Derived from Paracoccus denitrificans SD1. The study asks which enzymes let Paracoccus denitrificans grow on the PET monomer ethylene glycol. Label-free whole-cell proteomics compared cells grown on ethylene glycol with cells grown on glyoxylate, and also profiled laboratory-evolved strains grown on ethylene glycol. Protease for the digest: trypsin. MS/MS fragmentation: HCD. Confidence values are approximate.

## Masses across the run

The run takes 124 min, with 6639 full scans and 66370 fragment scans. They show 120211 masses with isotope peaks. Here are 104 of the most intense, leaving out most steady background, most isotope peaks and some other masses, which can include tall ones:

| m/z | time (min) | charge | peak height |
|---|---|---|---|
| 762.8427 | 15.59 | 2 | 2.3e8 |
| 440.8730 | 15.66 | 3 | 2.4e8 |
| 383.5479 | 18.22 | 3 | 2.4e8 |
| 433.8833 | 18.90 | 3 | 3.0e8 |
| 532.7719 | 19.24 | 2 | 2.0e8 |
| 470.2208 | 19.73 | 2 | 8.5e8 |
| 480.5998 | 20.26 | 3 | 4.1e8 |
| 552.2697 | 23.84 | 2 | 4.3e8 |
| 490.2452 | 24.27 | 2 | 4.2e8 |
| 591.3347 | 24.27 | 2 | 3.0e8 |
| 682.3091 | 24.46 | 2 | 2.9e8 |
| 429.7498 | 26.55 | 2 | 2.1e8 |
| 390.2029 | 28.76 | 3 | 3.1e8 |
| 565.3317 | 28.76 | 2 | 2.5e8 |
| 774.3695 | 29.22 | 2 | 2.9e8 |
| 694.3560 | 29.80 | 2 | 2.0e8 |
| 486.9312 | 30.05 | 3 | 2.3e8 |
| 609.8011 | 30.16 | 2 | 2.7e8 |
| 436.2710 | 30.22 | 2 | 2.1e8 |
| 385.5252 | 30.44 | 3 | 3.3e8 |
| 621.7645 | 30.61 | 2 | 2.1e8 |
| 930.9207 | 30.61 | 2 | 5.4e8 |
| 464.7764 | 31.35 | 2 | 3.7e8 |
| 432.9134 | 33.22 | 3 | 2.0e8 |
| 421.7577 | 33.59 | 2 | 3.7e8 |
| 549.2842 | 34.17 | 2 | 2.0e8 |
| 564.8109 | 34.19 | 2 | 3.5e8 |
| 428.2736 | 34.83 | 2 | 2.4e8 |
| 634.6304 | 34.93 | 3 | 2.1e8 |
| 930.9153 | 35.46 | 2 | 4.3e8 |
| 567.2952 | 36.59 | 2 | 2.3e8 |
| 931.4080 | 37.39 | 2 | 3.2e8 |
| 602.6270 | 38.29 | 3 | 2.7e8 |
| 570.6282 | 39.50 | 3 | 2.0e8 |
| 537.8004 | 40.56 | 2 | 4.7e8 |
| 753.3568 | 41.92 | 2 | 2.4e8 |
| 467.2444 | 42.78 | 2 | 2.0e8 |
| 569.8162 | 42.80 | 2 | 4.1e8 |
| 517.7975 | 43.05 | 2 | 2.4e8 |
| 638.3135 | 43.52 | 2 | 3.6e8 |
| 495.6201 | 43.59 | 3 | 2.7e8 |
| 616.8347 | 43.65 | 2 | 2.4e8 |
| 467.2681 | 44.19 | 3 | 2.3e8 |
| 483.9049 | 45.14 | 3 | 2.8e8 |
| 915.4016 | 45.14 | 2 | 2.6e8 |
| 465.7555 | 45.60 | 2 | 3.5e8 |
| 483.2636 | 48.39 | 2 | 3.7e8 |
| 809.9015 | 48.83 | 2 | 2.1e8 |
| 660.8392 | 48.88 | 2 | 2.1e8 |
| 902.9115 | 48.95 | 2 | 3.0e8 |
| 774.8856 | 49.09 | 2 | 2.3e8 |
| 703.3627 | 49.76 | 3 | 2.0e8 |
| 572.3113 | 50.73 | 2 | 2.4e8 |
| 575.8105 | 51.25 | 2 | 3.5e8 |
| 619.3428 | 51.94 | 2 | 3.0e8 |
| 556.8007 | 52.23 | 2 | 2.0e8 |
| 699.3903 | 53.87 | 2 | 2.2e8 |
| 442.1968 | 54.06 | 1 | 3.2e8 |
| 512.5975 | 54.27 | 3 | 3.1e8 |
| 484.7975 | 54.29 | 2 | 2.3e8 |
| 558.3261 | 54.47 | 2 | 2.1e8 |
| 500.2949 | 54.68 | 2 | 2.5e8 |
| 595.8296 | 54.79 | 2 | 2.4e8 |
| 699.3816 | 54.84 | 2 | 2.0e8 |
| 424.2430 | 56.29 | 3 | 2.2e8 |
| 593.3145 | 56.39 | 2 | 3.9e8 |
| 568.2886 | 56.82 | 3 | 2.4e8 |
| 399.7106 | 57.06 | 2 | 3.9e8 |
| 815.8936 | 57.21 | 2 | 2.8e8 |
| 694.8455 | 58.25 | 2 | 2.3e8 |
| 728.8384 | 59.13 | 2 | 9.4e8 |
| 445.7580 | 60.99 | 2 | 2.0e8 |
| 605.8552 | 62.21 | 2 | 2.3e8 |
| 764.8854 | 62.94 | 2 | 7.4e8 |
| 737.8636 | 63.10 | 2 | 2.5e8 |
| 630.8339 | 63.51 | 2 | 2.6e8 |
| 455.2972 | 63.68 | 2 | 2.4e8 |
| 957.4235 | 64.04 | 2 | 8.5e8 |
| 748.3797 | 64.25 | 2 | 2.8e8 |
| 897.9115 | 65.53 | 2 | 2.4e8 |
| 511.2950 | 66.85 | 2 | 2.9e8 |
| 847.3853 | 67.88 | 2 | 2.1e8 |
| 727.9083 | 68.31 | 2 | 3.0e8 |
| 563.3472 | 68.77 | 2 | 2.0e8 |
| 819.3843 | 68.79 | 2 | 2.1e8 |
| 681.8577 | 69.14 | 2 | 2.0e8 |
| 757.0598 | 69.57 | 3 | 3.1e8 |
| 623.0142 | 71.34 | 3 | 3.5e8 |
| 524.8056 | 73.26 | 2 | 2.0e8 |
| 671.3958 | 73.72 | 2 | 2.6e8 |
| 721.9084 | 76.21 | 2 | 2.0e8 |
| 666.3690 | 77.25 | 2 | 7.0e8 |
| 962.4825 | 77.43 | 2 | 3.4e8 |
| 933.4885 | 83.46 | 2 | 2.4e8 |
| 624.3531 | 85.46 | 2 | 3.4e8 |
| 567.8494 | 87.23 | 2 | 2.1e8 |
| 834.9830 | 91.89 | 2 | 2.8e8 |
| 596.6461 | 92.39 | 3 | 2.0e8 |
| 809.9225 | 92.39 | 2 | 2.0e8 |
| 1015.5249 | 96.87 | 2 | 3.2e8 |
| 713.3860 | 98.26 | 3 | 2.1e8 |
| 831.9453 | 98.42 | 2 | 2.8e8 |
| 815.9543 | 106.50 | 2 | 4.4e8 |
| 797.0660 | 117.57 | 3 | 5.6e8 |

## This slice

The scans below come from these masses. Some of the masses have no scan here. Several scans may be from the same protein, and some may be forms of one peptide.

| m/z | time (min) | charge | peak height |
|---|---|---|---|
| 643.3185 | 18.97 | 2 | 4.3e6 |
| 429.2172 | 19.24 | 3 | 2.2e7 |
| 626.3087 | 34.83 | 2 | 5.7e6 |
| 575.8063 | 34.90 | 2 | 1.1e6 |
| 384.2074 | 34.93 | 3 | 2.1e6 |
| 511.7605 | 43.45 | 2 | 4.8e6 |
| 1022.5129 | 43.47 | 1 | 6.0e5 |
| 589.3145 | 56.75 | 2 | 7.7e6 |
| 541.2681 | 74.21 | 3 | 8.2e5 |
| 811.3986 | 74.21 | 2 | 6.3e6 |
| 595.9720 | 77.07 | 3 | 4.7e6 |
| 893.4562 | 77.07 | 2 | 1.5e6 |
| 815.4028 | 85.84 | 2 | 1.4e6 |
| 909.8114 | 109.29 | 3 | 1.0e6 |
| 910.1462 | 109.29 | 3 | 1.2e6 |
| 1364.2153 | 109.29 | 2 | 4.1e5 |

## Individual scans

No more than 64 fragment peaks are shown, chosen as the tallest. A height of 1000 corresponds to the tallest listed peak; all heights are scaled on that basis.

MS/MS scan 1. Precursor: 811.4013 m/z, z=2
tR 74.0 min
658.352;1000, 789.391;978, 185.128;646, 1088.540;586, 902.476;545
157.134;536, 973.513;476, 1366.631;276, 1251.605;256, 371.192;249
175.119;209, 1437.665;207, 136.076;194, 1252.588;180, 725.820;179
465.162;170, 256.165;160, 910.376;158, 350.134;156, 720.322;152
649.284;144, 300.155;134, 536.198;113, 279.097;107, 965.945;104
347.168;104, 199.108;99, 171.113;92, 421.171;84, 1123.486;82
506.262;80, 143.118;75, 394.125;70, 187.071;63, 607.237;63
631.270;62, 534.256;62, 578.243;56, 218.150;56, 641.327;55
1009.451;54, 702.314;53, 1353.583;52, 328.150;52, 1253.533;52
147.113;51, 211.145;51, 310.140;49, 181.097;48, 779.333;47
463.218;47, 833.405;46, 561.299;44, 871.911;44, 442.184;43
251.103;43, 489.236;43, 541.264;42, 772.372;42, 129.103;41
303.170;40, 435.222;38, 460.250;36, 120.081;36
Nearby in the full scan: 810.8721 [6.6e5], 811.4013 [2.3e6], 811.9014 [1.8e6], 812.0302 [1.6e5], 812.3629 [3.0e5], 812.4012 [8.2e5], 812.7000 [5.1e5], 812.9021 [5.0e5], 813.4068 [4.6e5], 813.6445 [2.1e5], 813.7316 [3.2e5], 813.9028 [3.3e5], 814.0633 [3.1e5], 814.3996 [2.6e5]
Peptide call: ALADYDAIMPTLGDR
Confidence in the match: confident, 99%
Peak annotations:
ion	m/z
y6	658.352
y7	789.391
b2	185.128
y10	1088.540
y8	902.476
a2	157.134
y9	973.513
y12	1366.631
y11	1251.605
b4	371.192
y1	175.119
y13	1437.665
immonium Y	136.076
int(ADYD)	465.162
b3	256.165
int(ADY)	350.134
b7	720.322
b6	649.284
int(LAD)	300.155
int(DY)	279.097
y3	347.168
int(PT)	199.108
int(LG)	171.113
a5	506.262
int(LG-CO)	143.118
int(DYD)	394.125
int(AD)	187.071
b6-H2O	631.270
b5	534.256
y6-NH3	641.327
b7-H2O	702.314
int(PT-H2O)	181.097
int(LADY)	463.218
b8	833.405
y5	561.299
int(DY-CO)	251.103
y7-NH3	772.372
y4	460.250

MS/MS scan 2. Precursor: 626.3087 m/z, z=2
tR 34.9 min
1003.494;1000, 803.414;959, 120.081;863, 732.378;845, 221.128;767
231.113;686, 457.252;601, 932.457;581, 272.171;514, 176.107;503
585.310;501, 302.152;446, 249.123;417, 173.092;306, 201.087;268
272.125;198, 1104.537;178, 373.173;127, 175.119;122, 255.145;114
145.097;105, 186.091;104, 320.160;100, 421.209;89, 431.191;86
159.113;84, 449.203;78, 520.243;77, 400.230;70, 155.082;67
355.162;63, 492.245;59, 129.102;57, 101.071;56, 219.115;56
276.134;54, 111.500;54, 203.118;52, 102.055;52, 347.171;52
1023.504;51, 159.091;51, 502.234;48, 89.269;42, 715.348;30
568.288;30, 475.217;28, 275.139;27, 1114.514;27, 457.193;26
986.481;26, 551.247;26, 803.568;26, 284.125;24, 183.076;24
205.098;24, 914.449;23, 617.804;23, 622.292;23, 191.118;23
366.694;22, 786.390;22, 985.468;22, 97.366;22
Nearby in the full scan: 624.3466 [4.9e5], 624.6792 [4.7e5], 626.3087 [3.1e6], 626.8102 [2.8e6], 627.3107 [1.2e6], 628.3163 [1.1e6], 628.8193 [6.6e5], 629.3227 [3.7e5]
Peptide call: FTAEAFQGQPR
Confidence in the match: confident, 99%
Peak annotations:
ion	m/z
y9	1003.494
y7	803.414
immonium F	120.081
y6	732.378
a2	221.128
b2-H2O	231.113
y4	457.252
y8	932.457
y2	272.171
y5	585.310
b3-H2O	302.152
b2	249.123
int(TA)	173.092
int(AE)	201.087
int(AEA)	272.125
y10	1104.537
int(TAEA)	373.173
y1	175.119
y2-NH3	255.145
int(TA-CO)	145.097
b3	320.160
a4	421.209
b4-H2O	431.191
b4	449.203
b5	520.243
y3	400.230
int(TA-H2O)	155.082
a5	492.245
immonium Q	101.071
int(FQ)	276.134
immonium E	102.055
int(AFQ)	347.171
b5-H2O	502.234
y6-NH3	715.348
y5-NH3	568.288
int(AE-H2O)	183.076
y8-H2O	914.449
y6²⁺	366.694
y7-NH3	786.390

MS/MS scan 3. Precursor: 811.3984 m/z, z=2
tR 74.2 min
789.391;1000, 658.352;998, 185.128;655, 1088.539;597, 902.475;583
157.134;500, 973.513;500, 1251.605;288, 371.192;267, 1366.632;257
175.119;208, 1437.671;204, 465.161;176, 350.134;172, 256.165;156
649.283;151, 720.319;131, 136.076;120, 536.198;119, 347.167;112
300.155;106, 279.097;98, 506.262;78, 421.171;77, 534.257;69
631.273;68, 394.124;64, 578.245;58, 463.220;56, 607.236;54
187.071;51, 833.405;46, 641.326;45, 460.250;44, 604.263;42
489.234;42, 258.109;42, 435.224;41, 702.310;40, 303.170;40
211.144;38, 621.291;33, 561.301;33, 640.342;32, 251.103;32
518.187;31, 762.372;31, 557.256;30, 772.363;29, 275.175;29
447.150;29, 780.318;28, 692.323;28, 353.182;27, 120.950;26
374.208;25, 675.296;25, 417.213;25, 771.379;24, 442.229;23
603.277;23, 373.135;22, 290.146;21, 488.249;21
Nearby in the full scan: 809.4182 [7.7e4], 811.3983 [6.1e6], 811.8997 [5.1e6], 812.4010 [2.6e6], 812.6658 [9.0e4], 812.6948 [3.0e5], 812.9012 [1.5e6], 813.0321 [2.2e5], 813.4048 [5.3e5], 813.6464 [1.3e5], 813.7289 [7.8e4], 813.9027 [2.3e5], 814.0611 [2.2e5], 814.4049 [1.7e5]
The same precursor as scan 1 and at about the same time. The peaks in common include scan 1's y6, y7, y8, y9, y10, y11, y12 and y13.
Peptide call: ALADYDAIMPTLGDR
Confidence in the match: confident, 99%
Peak annotations:
ion	m/z
y7	789.391
y6	658.352
b2	185.128
y10	1088.539
y8	902.475
a2	157.134
y9	973.513
y11	1251.605
b4	371.192
y12	1366.632
y1	175.119
y13	1437.671
int(ADYD)	465.161
int(ADY)	350.134
b3	256.165
b6	649.283
b7	720.319
immonium Y	136.076
y3	347.167
int(LAD)	300.155
int(DY)	279.097
a5	506.262
b5	534.257
b6-H2O	631.273
int(DYD)	394.124
int(LADY)	463.220
int(AD)	187.071
b8	833.405
y6-NH3	641.326
y4	460.250
b7-H2O	702.310
a6	621.291
y5	561.301
y6-H2O	640.342
int(DY-CO)	251.103
y7-NH3	772.363
a7	692.323
b4-H2O	353.182
y7-H2O	771.379
y2	290.146

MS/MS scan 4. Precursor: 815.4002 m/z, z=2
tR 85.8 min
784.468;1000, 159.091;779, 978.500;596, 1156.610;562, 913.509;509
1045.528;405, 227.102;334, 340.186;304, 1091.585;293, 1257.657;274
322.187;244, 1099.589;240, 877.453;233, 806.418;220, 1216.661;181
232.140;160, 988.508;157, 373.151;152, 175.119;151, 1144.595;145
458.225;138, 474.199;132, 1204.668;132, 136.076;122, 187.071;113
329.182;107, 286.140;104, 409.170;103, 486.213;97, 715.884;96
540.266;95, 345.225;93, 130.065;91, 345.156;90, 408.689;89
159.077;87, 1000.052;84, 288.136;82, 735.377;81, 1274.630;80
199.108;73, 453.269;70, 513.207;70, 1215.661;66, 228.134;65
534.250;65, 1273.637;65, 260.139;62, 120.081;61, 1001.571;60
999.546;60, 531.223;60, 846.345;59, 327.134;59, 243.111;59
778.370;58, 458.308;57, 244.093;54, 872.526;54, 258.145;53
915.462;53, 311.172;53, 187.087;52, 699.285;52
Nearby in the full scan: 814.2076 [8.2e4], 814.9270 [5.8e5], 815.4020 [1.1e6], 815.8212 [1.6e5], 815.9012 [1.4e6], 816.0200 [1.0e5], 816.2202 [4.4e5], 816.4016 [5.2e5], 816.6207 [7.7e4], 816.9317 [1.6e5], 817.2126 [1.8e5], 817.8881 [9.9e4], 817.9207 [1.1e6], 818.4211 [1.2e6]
Peptide call: GEWTGWEPTQLLGR
Confidence in the match: confident, 99%
Peak annotations:
ion	m/z
y7	784.468
immonium W	159.091
y10	1156.610
y8	913.509
int(EP)	227.102
y11	1257.657
y9	1099.589
y2	232.140
b3	373.151
y1	175.119
b4	474.199
b2	187.071
y3	345.225
a3	345.156
a2	159.077
int(WT)	288.136
int(PT)	199.108
b5-H2O	513.207
int(WT-CO)	260.139
b5	531.223
b7	846.345
y4	458.308
b6-H2O	699.285
Apparently also in the isolation window: EAPELLTAANALDFR (2+, m/z 815.93): y2 322.187, b5 540.266, y6 735.377, y7 806.418, y8 877.453, y9 978.500, y10 1091.585, y11 1204.668

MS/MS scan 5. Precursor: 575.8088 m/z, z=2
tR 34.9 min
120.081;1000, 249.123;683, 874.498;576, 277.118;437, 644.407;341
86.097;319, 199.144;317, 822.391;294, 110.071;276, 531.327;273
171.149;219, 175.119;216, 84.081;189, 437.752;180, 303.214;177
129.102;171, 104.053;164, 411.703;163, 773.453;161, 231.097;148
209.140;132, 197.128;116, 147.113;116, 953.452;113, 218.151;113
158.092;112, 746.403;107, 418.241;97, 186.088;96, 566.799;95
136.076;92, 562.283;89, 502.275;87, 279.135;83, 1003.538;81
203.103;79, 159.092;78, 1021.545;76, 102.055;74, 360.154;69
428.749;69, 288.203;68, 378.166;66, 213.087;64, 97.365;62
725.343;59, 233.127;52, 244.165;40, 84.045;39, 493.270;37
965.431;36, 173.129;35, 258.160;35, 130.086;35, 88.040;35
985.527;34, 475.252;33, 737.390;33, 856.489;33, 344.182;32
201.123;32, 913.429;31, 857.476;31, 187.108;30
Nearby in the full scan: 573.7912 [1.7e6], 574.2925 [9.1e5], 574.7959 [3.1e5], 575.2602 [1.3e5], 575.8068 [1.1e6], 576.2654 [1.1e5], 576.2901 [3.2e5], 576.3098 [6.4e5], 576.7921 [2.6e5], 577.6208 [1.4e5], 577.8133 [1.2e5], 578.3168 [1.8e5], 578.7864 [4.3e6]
Peptide call: FETEILDRK
Confidence in the match: confident, 99%
Peak annotations:
ion	m/z
immonium F	120.081
a2	249.123
y7	874.498
b2	277.118
y5	644.407
immonium L/I	86.097
y4	531.327
immonium K-NH3	84.081
y7²⁺	437.752
y2	303.214
y1-H2O	129.102
y6	773.453
int(ET)	231.097
y1	147.113
y3	418.241
p-H2O²⁺	566.799
y8²⁺	502.275
y8	1003.538
int(ET-CO)	203.103
immonium E	102.055
b3-H2O	360.154
y7-H2O²⁺	428.749
b3	378.166
int(ET-H2O)	213.087
immonium E-H2O	84.045
y8-H2O²⁺	493.270
y1-NH3	130.086
immonium D	88.040
y8-H2O	985.527
y7-H2O	856.489
int(TEI)	344.182
y7-NH3	857.476

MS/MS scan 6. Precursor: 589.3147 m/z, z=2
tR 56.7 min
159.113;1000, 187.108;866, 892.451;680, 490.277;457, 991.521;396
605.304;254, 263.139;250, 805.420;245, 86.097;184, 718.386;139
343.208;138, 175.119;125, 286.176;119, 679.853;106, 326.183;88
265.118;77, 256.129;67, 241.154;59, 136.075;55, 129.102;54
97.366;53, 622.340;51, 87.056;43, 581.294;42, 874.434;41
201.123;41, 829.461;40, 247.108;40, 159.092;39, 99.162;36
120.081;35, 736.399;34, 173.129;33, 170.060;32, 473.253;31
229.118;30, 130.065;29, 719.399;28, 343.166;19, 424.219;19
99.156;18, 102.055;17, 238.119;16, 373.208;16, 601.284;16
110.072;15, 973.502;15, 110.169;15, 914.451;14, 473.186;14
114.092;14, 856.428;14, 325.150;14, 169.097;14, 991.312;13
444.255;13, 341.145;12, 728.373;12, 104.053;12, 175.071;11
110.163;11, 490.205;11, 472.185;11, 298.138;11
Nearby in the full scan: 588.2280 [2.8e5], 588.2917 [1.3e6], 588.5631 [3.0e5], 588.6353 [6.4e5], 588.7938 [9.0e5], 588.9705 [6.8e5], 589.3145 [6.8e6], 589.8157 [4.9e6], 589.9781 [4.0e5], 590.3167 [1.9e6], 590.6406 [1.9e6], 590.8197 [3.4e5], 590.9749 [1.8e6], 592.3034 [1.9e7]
Peptide call: SVVSSLDFPAR
Confidence in the match: confident, 99%
Peak annotations:
ion	m/z
a2	159.113
b2	187.108
y8	892.451
y4	490.277
y9	991.521
y5	605.304
y7	805.420
immonium L/I	86.097
y6	718.386
y3	343.208
y1	175.119
b3	286.176
y3-NH3	326.183
y8-H2O	874.434
int(SL)	201.123
immonium F	120.081
int(SL-CO)	173.129
y4-NH3	473.253
int(LD)	229.118
b4	373.208
y9-H2O	973.502
b2-H2O	169.097
int(SS)	175.071

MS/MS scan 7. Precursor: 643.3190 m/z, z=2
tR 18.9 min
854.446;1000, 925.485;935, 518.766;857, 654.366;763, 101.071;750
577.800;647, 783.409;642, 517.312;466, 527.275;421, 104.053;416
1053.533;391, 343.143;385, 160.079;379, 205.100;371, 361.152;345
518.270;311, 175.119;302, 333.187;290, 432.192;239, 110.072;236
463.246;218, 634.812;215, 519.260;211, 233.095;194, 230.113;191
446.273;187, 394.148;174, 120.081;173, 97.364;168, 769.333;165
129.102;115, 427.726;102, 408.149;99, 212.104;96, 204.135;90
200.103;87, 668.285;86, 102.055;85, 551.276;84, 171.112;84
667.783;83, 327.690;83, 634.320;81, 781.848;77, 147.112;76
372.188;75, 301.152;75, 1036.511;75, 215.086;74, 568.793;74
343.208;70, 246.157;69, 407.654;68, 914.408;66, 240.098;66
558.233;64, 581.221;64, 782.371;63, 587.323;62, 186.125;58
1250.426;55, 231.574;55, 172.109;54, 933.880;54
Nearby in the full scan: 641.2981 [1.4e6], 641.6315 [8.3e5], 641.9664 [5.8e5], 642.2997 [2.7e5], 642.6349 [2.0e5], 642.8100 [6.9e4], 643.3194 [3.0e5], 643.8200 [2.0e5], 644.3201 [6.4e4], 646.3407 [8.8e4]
Peptide call: MTQAAEHALSAR
Confidence in the match: confident, 99%
Peak annotations:
ion	m/z
y8	854.446
y9	925.485
y10-NH3²⁺	518.766
y6	654.366
immonium Q	101.071
y11²⁺	577.800
y7	783.409
y5	517.312
y10²⁺	527.275
immonium M	104.053
y10	1053.533
b3-H2O	343.143
a2	205.100
b3	361.152
y10-H2O²⁺	518.270
y1	175.119
y3	333.187
b4	432.192
immonium H	110.072
y9²⁺	463.246
p-NH3²⁺	634.812
b2	233.095
int(TQ)	230.113
y4	446.273
b7	769.333
y8²⁺	427.726
int(TQ-H2O)	212.104
int(QA)	200.103
immonium E	102.055
y6²⁺	327.690
p-H2O²⁺	634.320
int(TQAA)	372.188
int(TQA)	301.152
y10-NH3	1036.511
b2-H2O	215.086
y11-H2O²⁺	568.793
y2	246.157
int(QA-CO)	172.109

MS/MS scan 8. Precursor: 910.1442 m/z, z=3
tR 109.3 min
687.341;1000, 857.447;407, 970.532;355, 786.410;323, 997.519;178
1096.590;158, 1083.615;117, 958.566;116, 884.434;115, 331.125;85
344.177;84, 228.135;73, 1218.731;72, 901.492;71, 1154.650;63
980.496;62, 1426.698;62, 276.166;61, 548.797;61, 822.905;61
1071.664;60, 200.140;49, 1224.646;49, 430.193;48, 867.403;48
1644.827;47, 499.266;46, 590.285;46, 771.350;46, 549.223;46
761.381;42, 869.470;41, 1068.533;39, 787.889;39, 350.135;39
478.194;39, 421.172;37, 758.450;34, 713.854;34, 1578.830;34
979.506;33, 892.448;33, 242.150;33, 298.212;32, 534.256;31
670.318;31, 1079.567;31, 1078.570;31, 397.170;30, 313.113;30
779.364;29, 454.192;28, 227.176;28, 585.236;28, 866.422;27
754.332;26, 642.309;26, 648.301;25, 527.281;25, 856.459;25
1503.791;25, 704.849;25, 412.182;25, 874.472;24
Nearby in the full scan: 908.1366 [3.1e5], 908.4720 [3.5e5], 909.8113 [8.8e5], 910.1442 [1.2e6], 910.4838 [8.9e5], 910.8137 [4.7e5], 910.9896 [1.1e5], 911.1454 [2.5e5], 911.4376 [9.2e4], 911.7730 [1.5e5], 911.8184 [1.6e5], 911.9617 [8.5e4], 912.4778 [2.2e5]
Peptide call: QVADLDELLVQSDFAIIAVPGGAETR with an M+1 precursor
Confidence in the match: confident, 99%
Peak annotations:
ion	m/z
y7	687.341
y9	857.447
y10	970.532
y8	786.410
b9	997.519
b10	1096.590
y11	1083.615
b8	884.434
int(QSD)	331.125
y7²⁺	344.177
b2	228.135
y12	1154.650
b9-NH3	980.496
b13	1426.698
y2	276.166
a2	200.140
b11	1224.646
int(VQSD)	430.193
b8-NH3	867.403
y6	590.285
b7	771.350
int(SDF)	350.135
int(QSDF)	478.194
int(SDFA)	421.172
b9-H2O	979.506
int(AII)	298.212
y7-NH3	670.318
b10-NH3	1079.567
b10-H2O	1078.570
b4-NH3	397.170
int(QSD-H2O)	313.113
int(LL)	227.176
b8-H2O	866.422
b7-NH3	754.332
b6	642.309
b5	527.281
y15	1503.791
int(PGGAE)	412.182

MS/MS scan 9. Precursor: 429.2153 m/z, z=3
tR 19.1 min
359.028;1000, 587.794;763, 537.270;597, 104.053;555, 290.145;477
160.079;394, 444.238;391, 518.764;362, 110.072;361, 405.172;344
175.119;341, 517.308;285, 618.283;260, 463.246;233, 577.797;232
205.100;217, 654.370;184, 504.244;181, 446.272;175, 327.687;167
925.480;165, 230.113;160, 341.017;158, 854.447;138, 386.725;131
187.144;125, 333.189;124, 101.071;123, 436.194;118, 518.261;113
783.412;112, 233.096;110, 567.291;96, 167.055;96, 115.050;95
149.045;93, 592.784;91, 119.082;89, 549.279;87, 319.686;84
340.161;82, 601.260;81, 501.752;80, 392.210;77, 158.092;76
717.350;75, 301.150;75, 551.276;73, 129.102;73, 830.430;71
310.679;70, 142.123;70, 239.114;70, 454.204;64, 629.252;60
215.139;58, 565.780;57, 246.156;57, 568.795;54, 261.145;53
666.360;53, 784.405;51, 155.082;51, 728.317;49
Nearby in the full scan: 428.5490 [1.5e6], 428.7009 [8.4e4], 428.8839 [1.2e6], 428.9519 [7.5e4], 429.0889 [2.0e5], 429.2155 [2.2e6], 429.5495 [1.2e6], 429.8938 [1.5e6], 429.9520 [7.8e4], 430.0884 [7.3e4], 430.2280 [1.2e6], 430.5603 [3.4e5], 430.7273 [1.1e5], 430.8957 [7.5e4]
Same neutral mass as scan 7, at another charge and at about the same time. Shared peaks include scan 7's y5, y6, y6²⁺, y7, y8, y9, y9²⁺ and y11²⁺.
Peptide call: MTQAAEHALSAR
Confidence in the match: confident, 99%
Peak annotations:
ion	m/z
immonium M	104.053
y10-NH3²⁺	518.764
immonium H	110.072
y1	175.119
y5	517.308
y9²⁺	463.246
y11²⁺	577.797
a2	205.100
y6	654.370
y4	446.272
y6²⁺	327.687
y9	925.480
y8	854.447
y3	333.189
immonium Q	101.071
y7	783.412
b2	233.096
y7²⁺	392.210
y1-NH3	158.092
int(TQA)	301.150
y2	246.156
y11-H2O²⁺	568.795
Apparently also in the isolation window: GGTTHIVNVDDR (3+, m/z 428.55): b2 115.050, y2 290.145, y3 405.172, b5 454.204, y4 504.244, b6 567.291, y5 618.283, b7 666.360, y6 717.350, y7 830.430

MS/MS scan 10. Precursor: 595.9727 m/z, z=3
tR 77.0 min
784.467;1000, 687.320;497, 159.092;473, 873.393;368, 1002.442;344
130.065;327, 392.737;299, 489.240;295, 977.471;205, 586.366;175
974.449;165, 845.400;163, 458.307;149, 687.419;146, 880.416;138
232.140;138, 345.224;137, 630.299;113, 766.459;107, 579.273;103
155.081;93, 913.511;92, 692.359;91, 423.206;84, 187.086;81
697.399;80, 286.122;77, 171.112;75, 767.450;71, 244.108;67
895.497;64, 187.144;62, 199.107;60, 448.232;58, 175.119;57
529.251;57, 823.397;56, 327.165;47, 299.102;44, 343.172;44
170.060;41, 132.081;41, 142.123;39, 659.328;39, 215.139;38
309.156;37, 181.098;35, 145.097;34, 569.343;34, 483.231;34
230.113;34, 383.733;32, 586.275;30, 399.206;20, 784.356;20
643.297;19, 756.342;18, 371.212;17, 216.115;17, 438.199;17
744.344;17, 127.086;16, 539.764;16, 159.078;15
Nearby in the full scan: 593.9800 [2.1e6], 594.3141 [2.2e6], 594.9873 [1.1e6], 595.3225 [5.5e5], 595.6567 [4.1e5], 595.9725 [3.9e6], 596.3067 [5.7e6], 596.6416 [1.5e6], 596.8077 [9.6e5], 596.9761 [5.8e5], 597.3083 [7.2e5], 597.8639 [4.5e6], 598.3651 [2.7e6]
Against scan 4, the neutral mass is about 156.11 Da heavier. The peaks in common include that scan's y1, y2, y3, y4, y7 and y8. Shifted by that mass: that scan's b2 to 343.172 (b3 here), b3 to 529.251 (b4 here), b4 to 630.299 (b5 here), b5 to 687.320 (b6 here), b7 to 1002.442 (b8 here).
Peptide call: RGEWTGWEPTQLLGR
Confidence in the match: confident, 99%
Peak annotations:
ion	m/z
y7	784.467
b6	687.320
immonium W	159.092
b7	873.393
b8	1002.442
y7²⁺	392.737
y5	586.366
a8	974.449
a7	845.400
y4	458.307
y6	687.419
y2	232.140
y3	345.224
b5	630.299
y7-H2O	766.459
y8	913.511
int(LG)	171.112
int(GW)	244.108
y8-H2O	895.497
int(PT)	199.107
y1	175.119
b4	529.251
int(PTQ)	327.165
b3	343.172
a6	659.328
int(PTQ-H2O)	309.156
int(PT-H2O)	181.098
y5-NH3	569.343
int(TQ)	230.113
y7-H2O²⁺	383.733
int(GW-CO)	216.115
int(TG)	159.078

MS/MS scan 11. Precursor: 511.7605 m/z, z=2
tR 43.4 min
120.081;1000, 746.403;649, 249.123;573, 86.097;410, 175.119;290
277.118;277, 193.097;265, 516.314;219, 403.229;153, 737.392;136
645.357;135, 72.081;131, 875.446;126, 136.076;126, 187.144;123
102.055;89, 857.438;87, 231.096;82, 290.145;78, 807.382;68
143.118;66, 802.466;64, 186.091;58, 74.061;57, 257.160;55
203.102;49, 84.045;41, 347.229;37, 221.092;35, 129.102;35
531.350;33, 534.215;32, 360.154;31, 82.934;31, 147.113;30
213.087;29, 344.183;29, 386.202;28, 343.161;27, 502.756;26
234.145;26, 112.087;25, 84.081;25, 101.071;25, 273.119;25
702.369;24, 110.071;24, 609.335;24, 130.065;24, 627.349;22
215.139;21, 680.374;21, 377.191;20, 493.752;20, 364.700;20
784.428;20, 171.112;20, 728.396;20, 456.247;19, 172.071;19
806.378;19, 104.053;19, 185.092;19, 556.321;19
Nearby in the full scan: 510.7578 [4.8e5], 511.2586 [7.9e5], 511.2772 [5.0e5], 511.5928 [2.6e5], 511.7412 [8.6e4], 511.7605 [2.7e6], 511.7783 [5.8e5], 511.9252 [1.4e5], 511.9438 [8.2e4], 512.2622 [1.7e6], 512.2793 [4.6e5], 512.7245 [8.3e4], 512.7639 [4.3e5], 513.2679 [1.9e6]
Compared with scan 5, this peptide measures about 128.10 Da lighter. Shared peaks include scan 5's b2. Moved by the same mass: that scan's y2 to 175.119 (y1 here), y3 to 290.145 (y2 here), y4 to 403.229 (y3 here), y5 to 516.314 (y4 here), y6 to 645.357 (y5 here).
Peptide call: FETEILDR
Confidence in the match: confident, 99%
Peak annotations:
ion	m/z
immonium F	120.081
y6	746.403
a2	249.123
immonium L/I	86.097
y1	175.119
b2	277.118
y4	516.314
y3	403.229
y5	645.357
y7	875.446
immonium E	102.055
y7-H2O	857.438
int(ET)	231.096
y2	290.145
immonium T	74.061
int(ET-CO)	203.102
immonium E-H2O	84.045
b3-H2O	360.154
int(ET-H2O)	213.087
int(TEI)	344.183
y3-NH3	386.202
p-H2O²⁺	502.756
immonium R-NH3	112.087
y2-NH3	273.119
y5-H2O	627.349
y6-H2O²⁺	364.700
y6-H2O	728.396

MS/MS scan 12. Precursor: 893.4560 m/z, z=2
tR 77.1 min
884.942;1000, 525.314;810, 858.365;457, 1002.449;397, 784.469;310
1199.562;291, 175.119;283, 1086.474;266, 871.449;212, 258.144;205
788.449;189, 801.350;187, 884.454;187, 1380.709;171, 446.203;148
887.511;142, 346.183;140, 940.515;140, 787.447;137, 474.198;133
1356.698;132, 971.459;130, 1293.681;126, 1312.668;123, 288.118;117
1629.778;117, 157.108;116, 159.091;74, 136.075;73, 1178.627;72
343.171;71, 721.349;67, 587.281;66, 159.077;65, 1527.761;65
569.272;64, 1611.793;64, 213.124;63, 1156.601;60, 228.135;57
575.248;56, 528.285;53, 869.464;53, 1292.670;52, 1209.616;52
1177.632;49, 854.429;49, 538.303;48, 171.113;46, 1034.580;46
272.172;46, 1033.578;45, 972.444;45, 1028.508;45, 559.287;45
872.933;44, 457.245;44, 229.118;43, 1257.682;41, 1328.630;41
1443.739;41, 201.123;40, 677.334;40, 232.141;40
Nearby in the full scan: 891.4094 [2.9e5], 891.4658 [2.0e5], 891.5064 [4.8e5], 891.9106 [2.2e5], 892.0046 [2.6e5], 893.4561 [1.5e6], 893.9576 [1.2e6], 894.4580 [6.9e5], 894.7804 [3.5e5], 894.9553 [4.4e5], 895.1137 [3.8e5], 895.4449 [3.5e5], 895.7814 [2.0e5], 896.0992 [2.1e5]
The same neutral mass as scan 10, at another charge and at about the same time. Shared peaks include scan 10's b3, b8, y1, y2 and y7.
Peptide call: RGEWTGWEPTQLLGR
Confidence in the match: confident, 99%
Peak annotations:
ion	m/z
p-NH3²⁺	884.942
b8	1002.449
y7	784.469
y1	175.119
p-H2O²⁺	884.454
y14	1629.778
y1-H2O	157.108
immonium W	159.091
b3	343.171
b12²⁺	721.349
b14	1611.793
y10	1156.601
y12	1443.739
y2	232.141
Apparently also in the isolation window: TADWIIDIGPEGGDGGGR (2+, m/z 893.42): b3 288.118, y4 346.183, b4 474.198, b5 587.281, y9 801.350, y10 858.365, y11 971.459, y12 1086.474, y13 1199.562

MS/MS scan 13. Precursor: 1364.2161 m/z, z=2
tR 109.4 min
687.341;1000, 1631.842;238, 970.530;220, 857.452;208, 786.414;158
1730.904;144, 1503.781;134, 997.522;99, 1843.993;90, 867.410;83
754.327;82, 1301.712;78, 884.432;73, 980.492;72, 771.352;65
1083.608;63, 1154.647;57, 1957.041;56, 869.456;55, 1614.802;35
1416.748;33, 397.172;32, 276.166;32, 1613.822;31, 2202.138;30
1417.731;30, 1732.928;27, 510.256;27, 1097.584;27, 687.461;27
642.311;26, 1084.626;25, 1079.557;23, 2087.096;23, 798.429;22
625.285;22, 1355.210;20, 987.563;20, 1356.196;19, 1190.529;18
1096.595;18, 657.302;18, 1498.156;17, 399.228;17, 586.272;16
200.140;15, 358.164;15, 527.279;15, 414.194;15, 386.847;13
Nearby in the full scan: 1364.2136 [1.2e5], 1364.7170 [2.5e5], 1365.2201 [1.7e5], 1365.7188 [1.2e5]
Peptide call: QVADLDELLVQSDFAIIAVPGGAETR
Confidence in the match: confident, 99%
Peak annotations:
ion	m/z
y7	687.341
y16	1631.842
y10	970.530
y9	857.452
y8	786.414
y17	1730.904
y15	1503.781
b9	997.522
y18	1843.993
b8-NH3	867.410
b7-NH3	754.327
y13	1301.712
b8	884.432
b9-NH3	980.492
b7	771.352
y11	1083.608
y12	1154.647
y19	1957.041
y16-NH3	1614.802
y14	1416.748
b4-NH3	397.172
y2	276.166
y16-H2O	1613.822
b5-NH3	510.256
b6	642.311
b10-NH3	1079.557
b6-NH3	625.285
p-H2O²⁺	1355.210
b10	1096.595
a2	200.140
int(LDE)	358.164
b5	527.279
b4	414.194

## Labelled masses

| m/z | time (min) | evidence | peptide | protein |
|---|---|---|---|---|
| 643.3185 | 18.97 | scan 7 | MTQAAEHALSAR | D-isomer specific 2-hydroxyacid dehydrogenase, NAD-binding protein (A1B444) |
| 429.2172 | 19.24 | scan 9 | MTQAAEHALSAR | D-isomer specific 2-hydroxyacid dehydrogenase, NAD-binding protein (A1B444) |
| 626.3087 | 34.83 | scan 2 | FTAEAFQGQPR | D-isomer specific 2-hydroxyacid dehydrogenase, NAD-binding protein (A1B444) |
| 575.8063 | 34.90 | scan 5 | FETEILDRK | D-isomer specific 2-hydroxyacid dehydrogenase, NAD-binding protein (A1B444) |
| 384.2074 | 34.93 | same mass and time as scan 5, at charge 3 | FETEILDRK | D-isomer specific 2-hydroxyacid dehydrogenase, NAD-binding protein (A1B444) |
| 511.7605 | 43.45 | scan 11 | FETEILDR | D-isomer specific 2-hydroxyacid dehydrogenase, NAD-binding protein (A1B444) |
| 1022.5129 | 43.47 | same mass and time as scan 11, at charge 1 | FETEILDR | D-isomer specific 2-hydroxyacid dehydrogenase, NAD-binding protein (A1B444) |
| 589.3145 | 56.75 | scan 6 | SVVSSLDFPAR | D-isomer specific 2-hydroxyacid dehydrogenase, NAD-binding protein (A1B444) |
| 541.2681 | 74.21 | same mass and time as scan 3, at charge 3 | ALADYDAIMPTLGDR | D-isomer specific 2-hydroxyacid dehydrogenase, NAD-binding protein (A1B444) |
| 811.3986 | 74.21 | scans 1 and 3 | ALADYDAIMPTLGDR | D-isomer specific 2-hydroxyacid dehydrogenase, NAD-binding protein (A1B444) |
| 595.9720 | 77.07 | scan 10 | RGEWTGWEPTQLLGR | D-isomer specific 2-hydroxyacid dehydrogenase, NAD-binding protein (A1B444) |
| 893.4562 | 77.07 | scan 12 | RGEWTGWEPTQLLGR | D-isomer specific 2-hydroxyacid dehydrogenase, NAD-binding protein (A1B444) |
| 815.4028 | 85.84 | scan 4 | GEWTGWEPTQLLGR | D-isomer specific 2-hydroxyacid dehydrogenase, NAD-binding protein (A1B444) |
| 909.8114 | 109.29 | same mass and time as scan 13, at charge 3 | QVADLDELLVQSDFAIIAVPGGAETR | D-isomer specific 2-hydroxyacid dehydrogenase, NAD-binding protein (A1B444) |
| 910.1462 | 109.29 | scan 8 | QVADLDELLVQSDFAIIAVPGGAETR with an M+1 precursor | D-isomer specific 2-hydroxyacid dehydrogenase, NAD-binding protein (A1B444) |
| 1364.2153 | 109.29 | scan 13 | QVADLDELLVQSDFAIIAVPGGAETR | D-isomer specific 2-hydroxyacid dehydrogenase, NAD-binding protein (A1B444) |

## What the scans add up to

- Scans 1, 2, 3, 4, 5, 6, 7, 8, 9, 10, 11, 12 and 13: 9 peptides of D-isomer specific 2-hydroxyacid dehydrogenase, NAD-binding protein (Pden_2196, A1B444). These scans cover residues 9-29, 40-65, 126-140 and 177-213 of its 316 residues.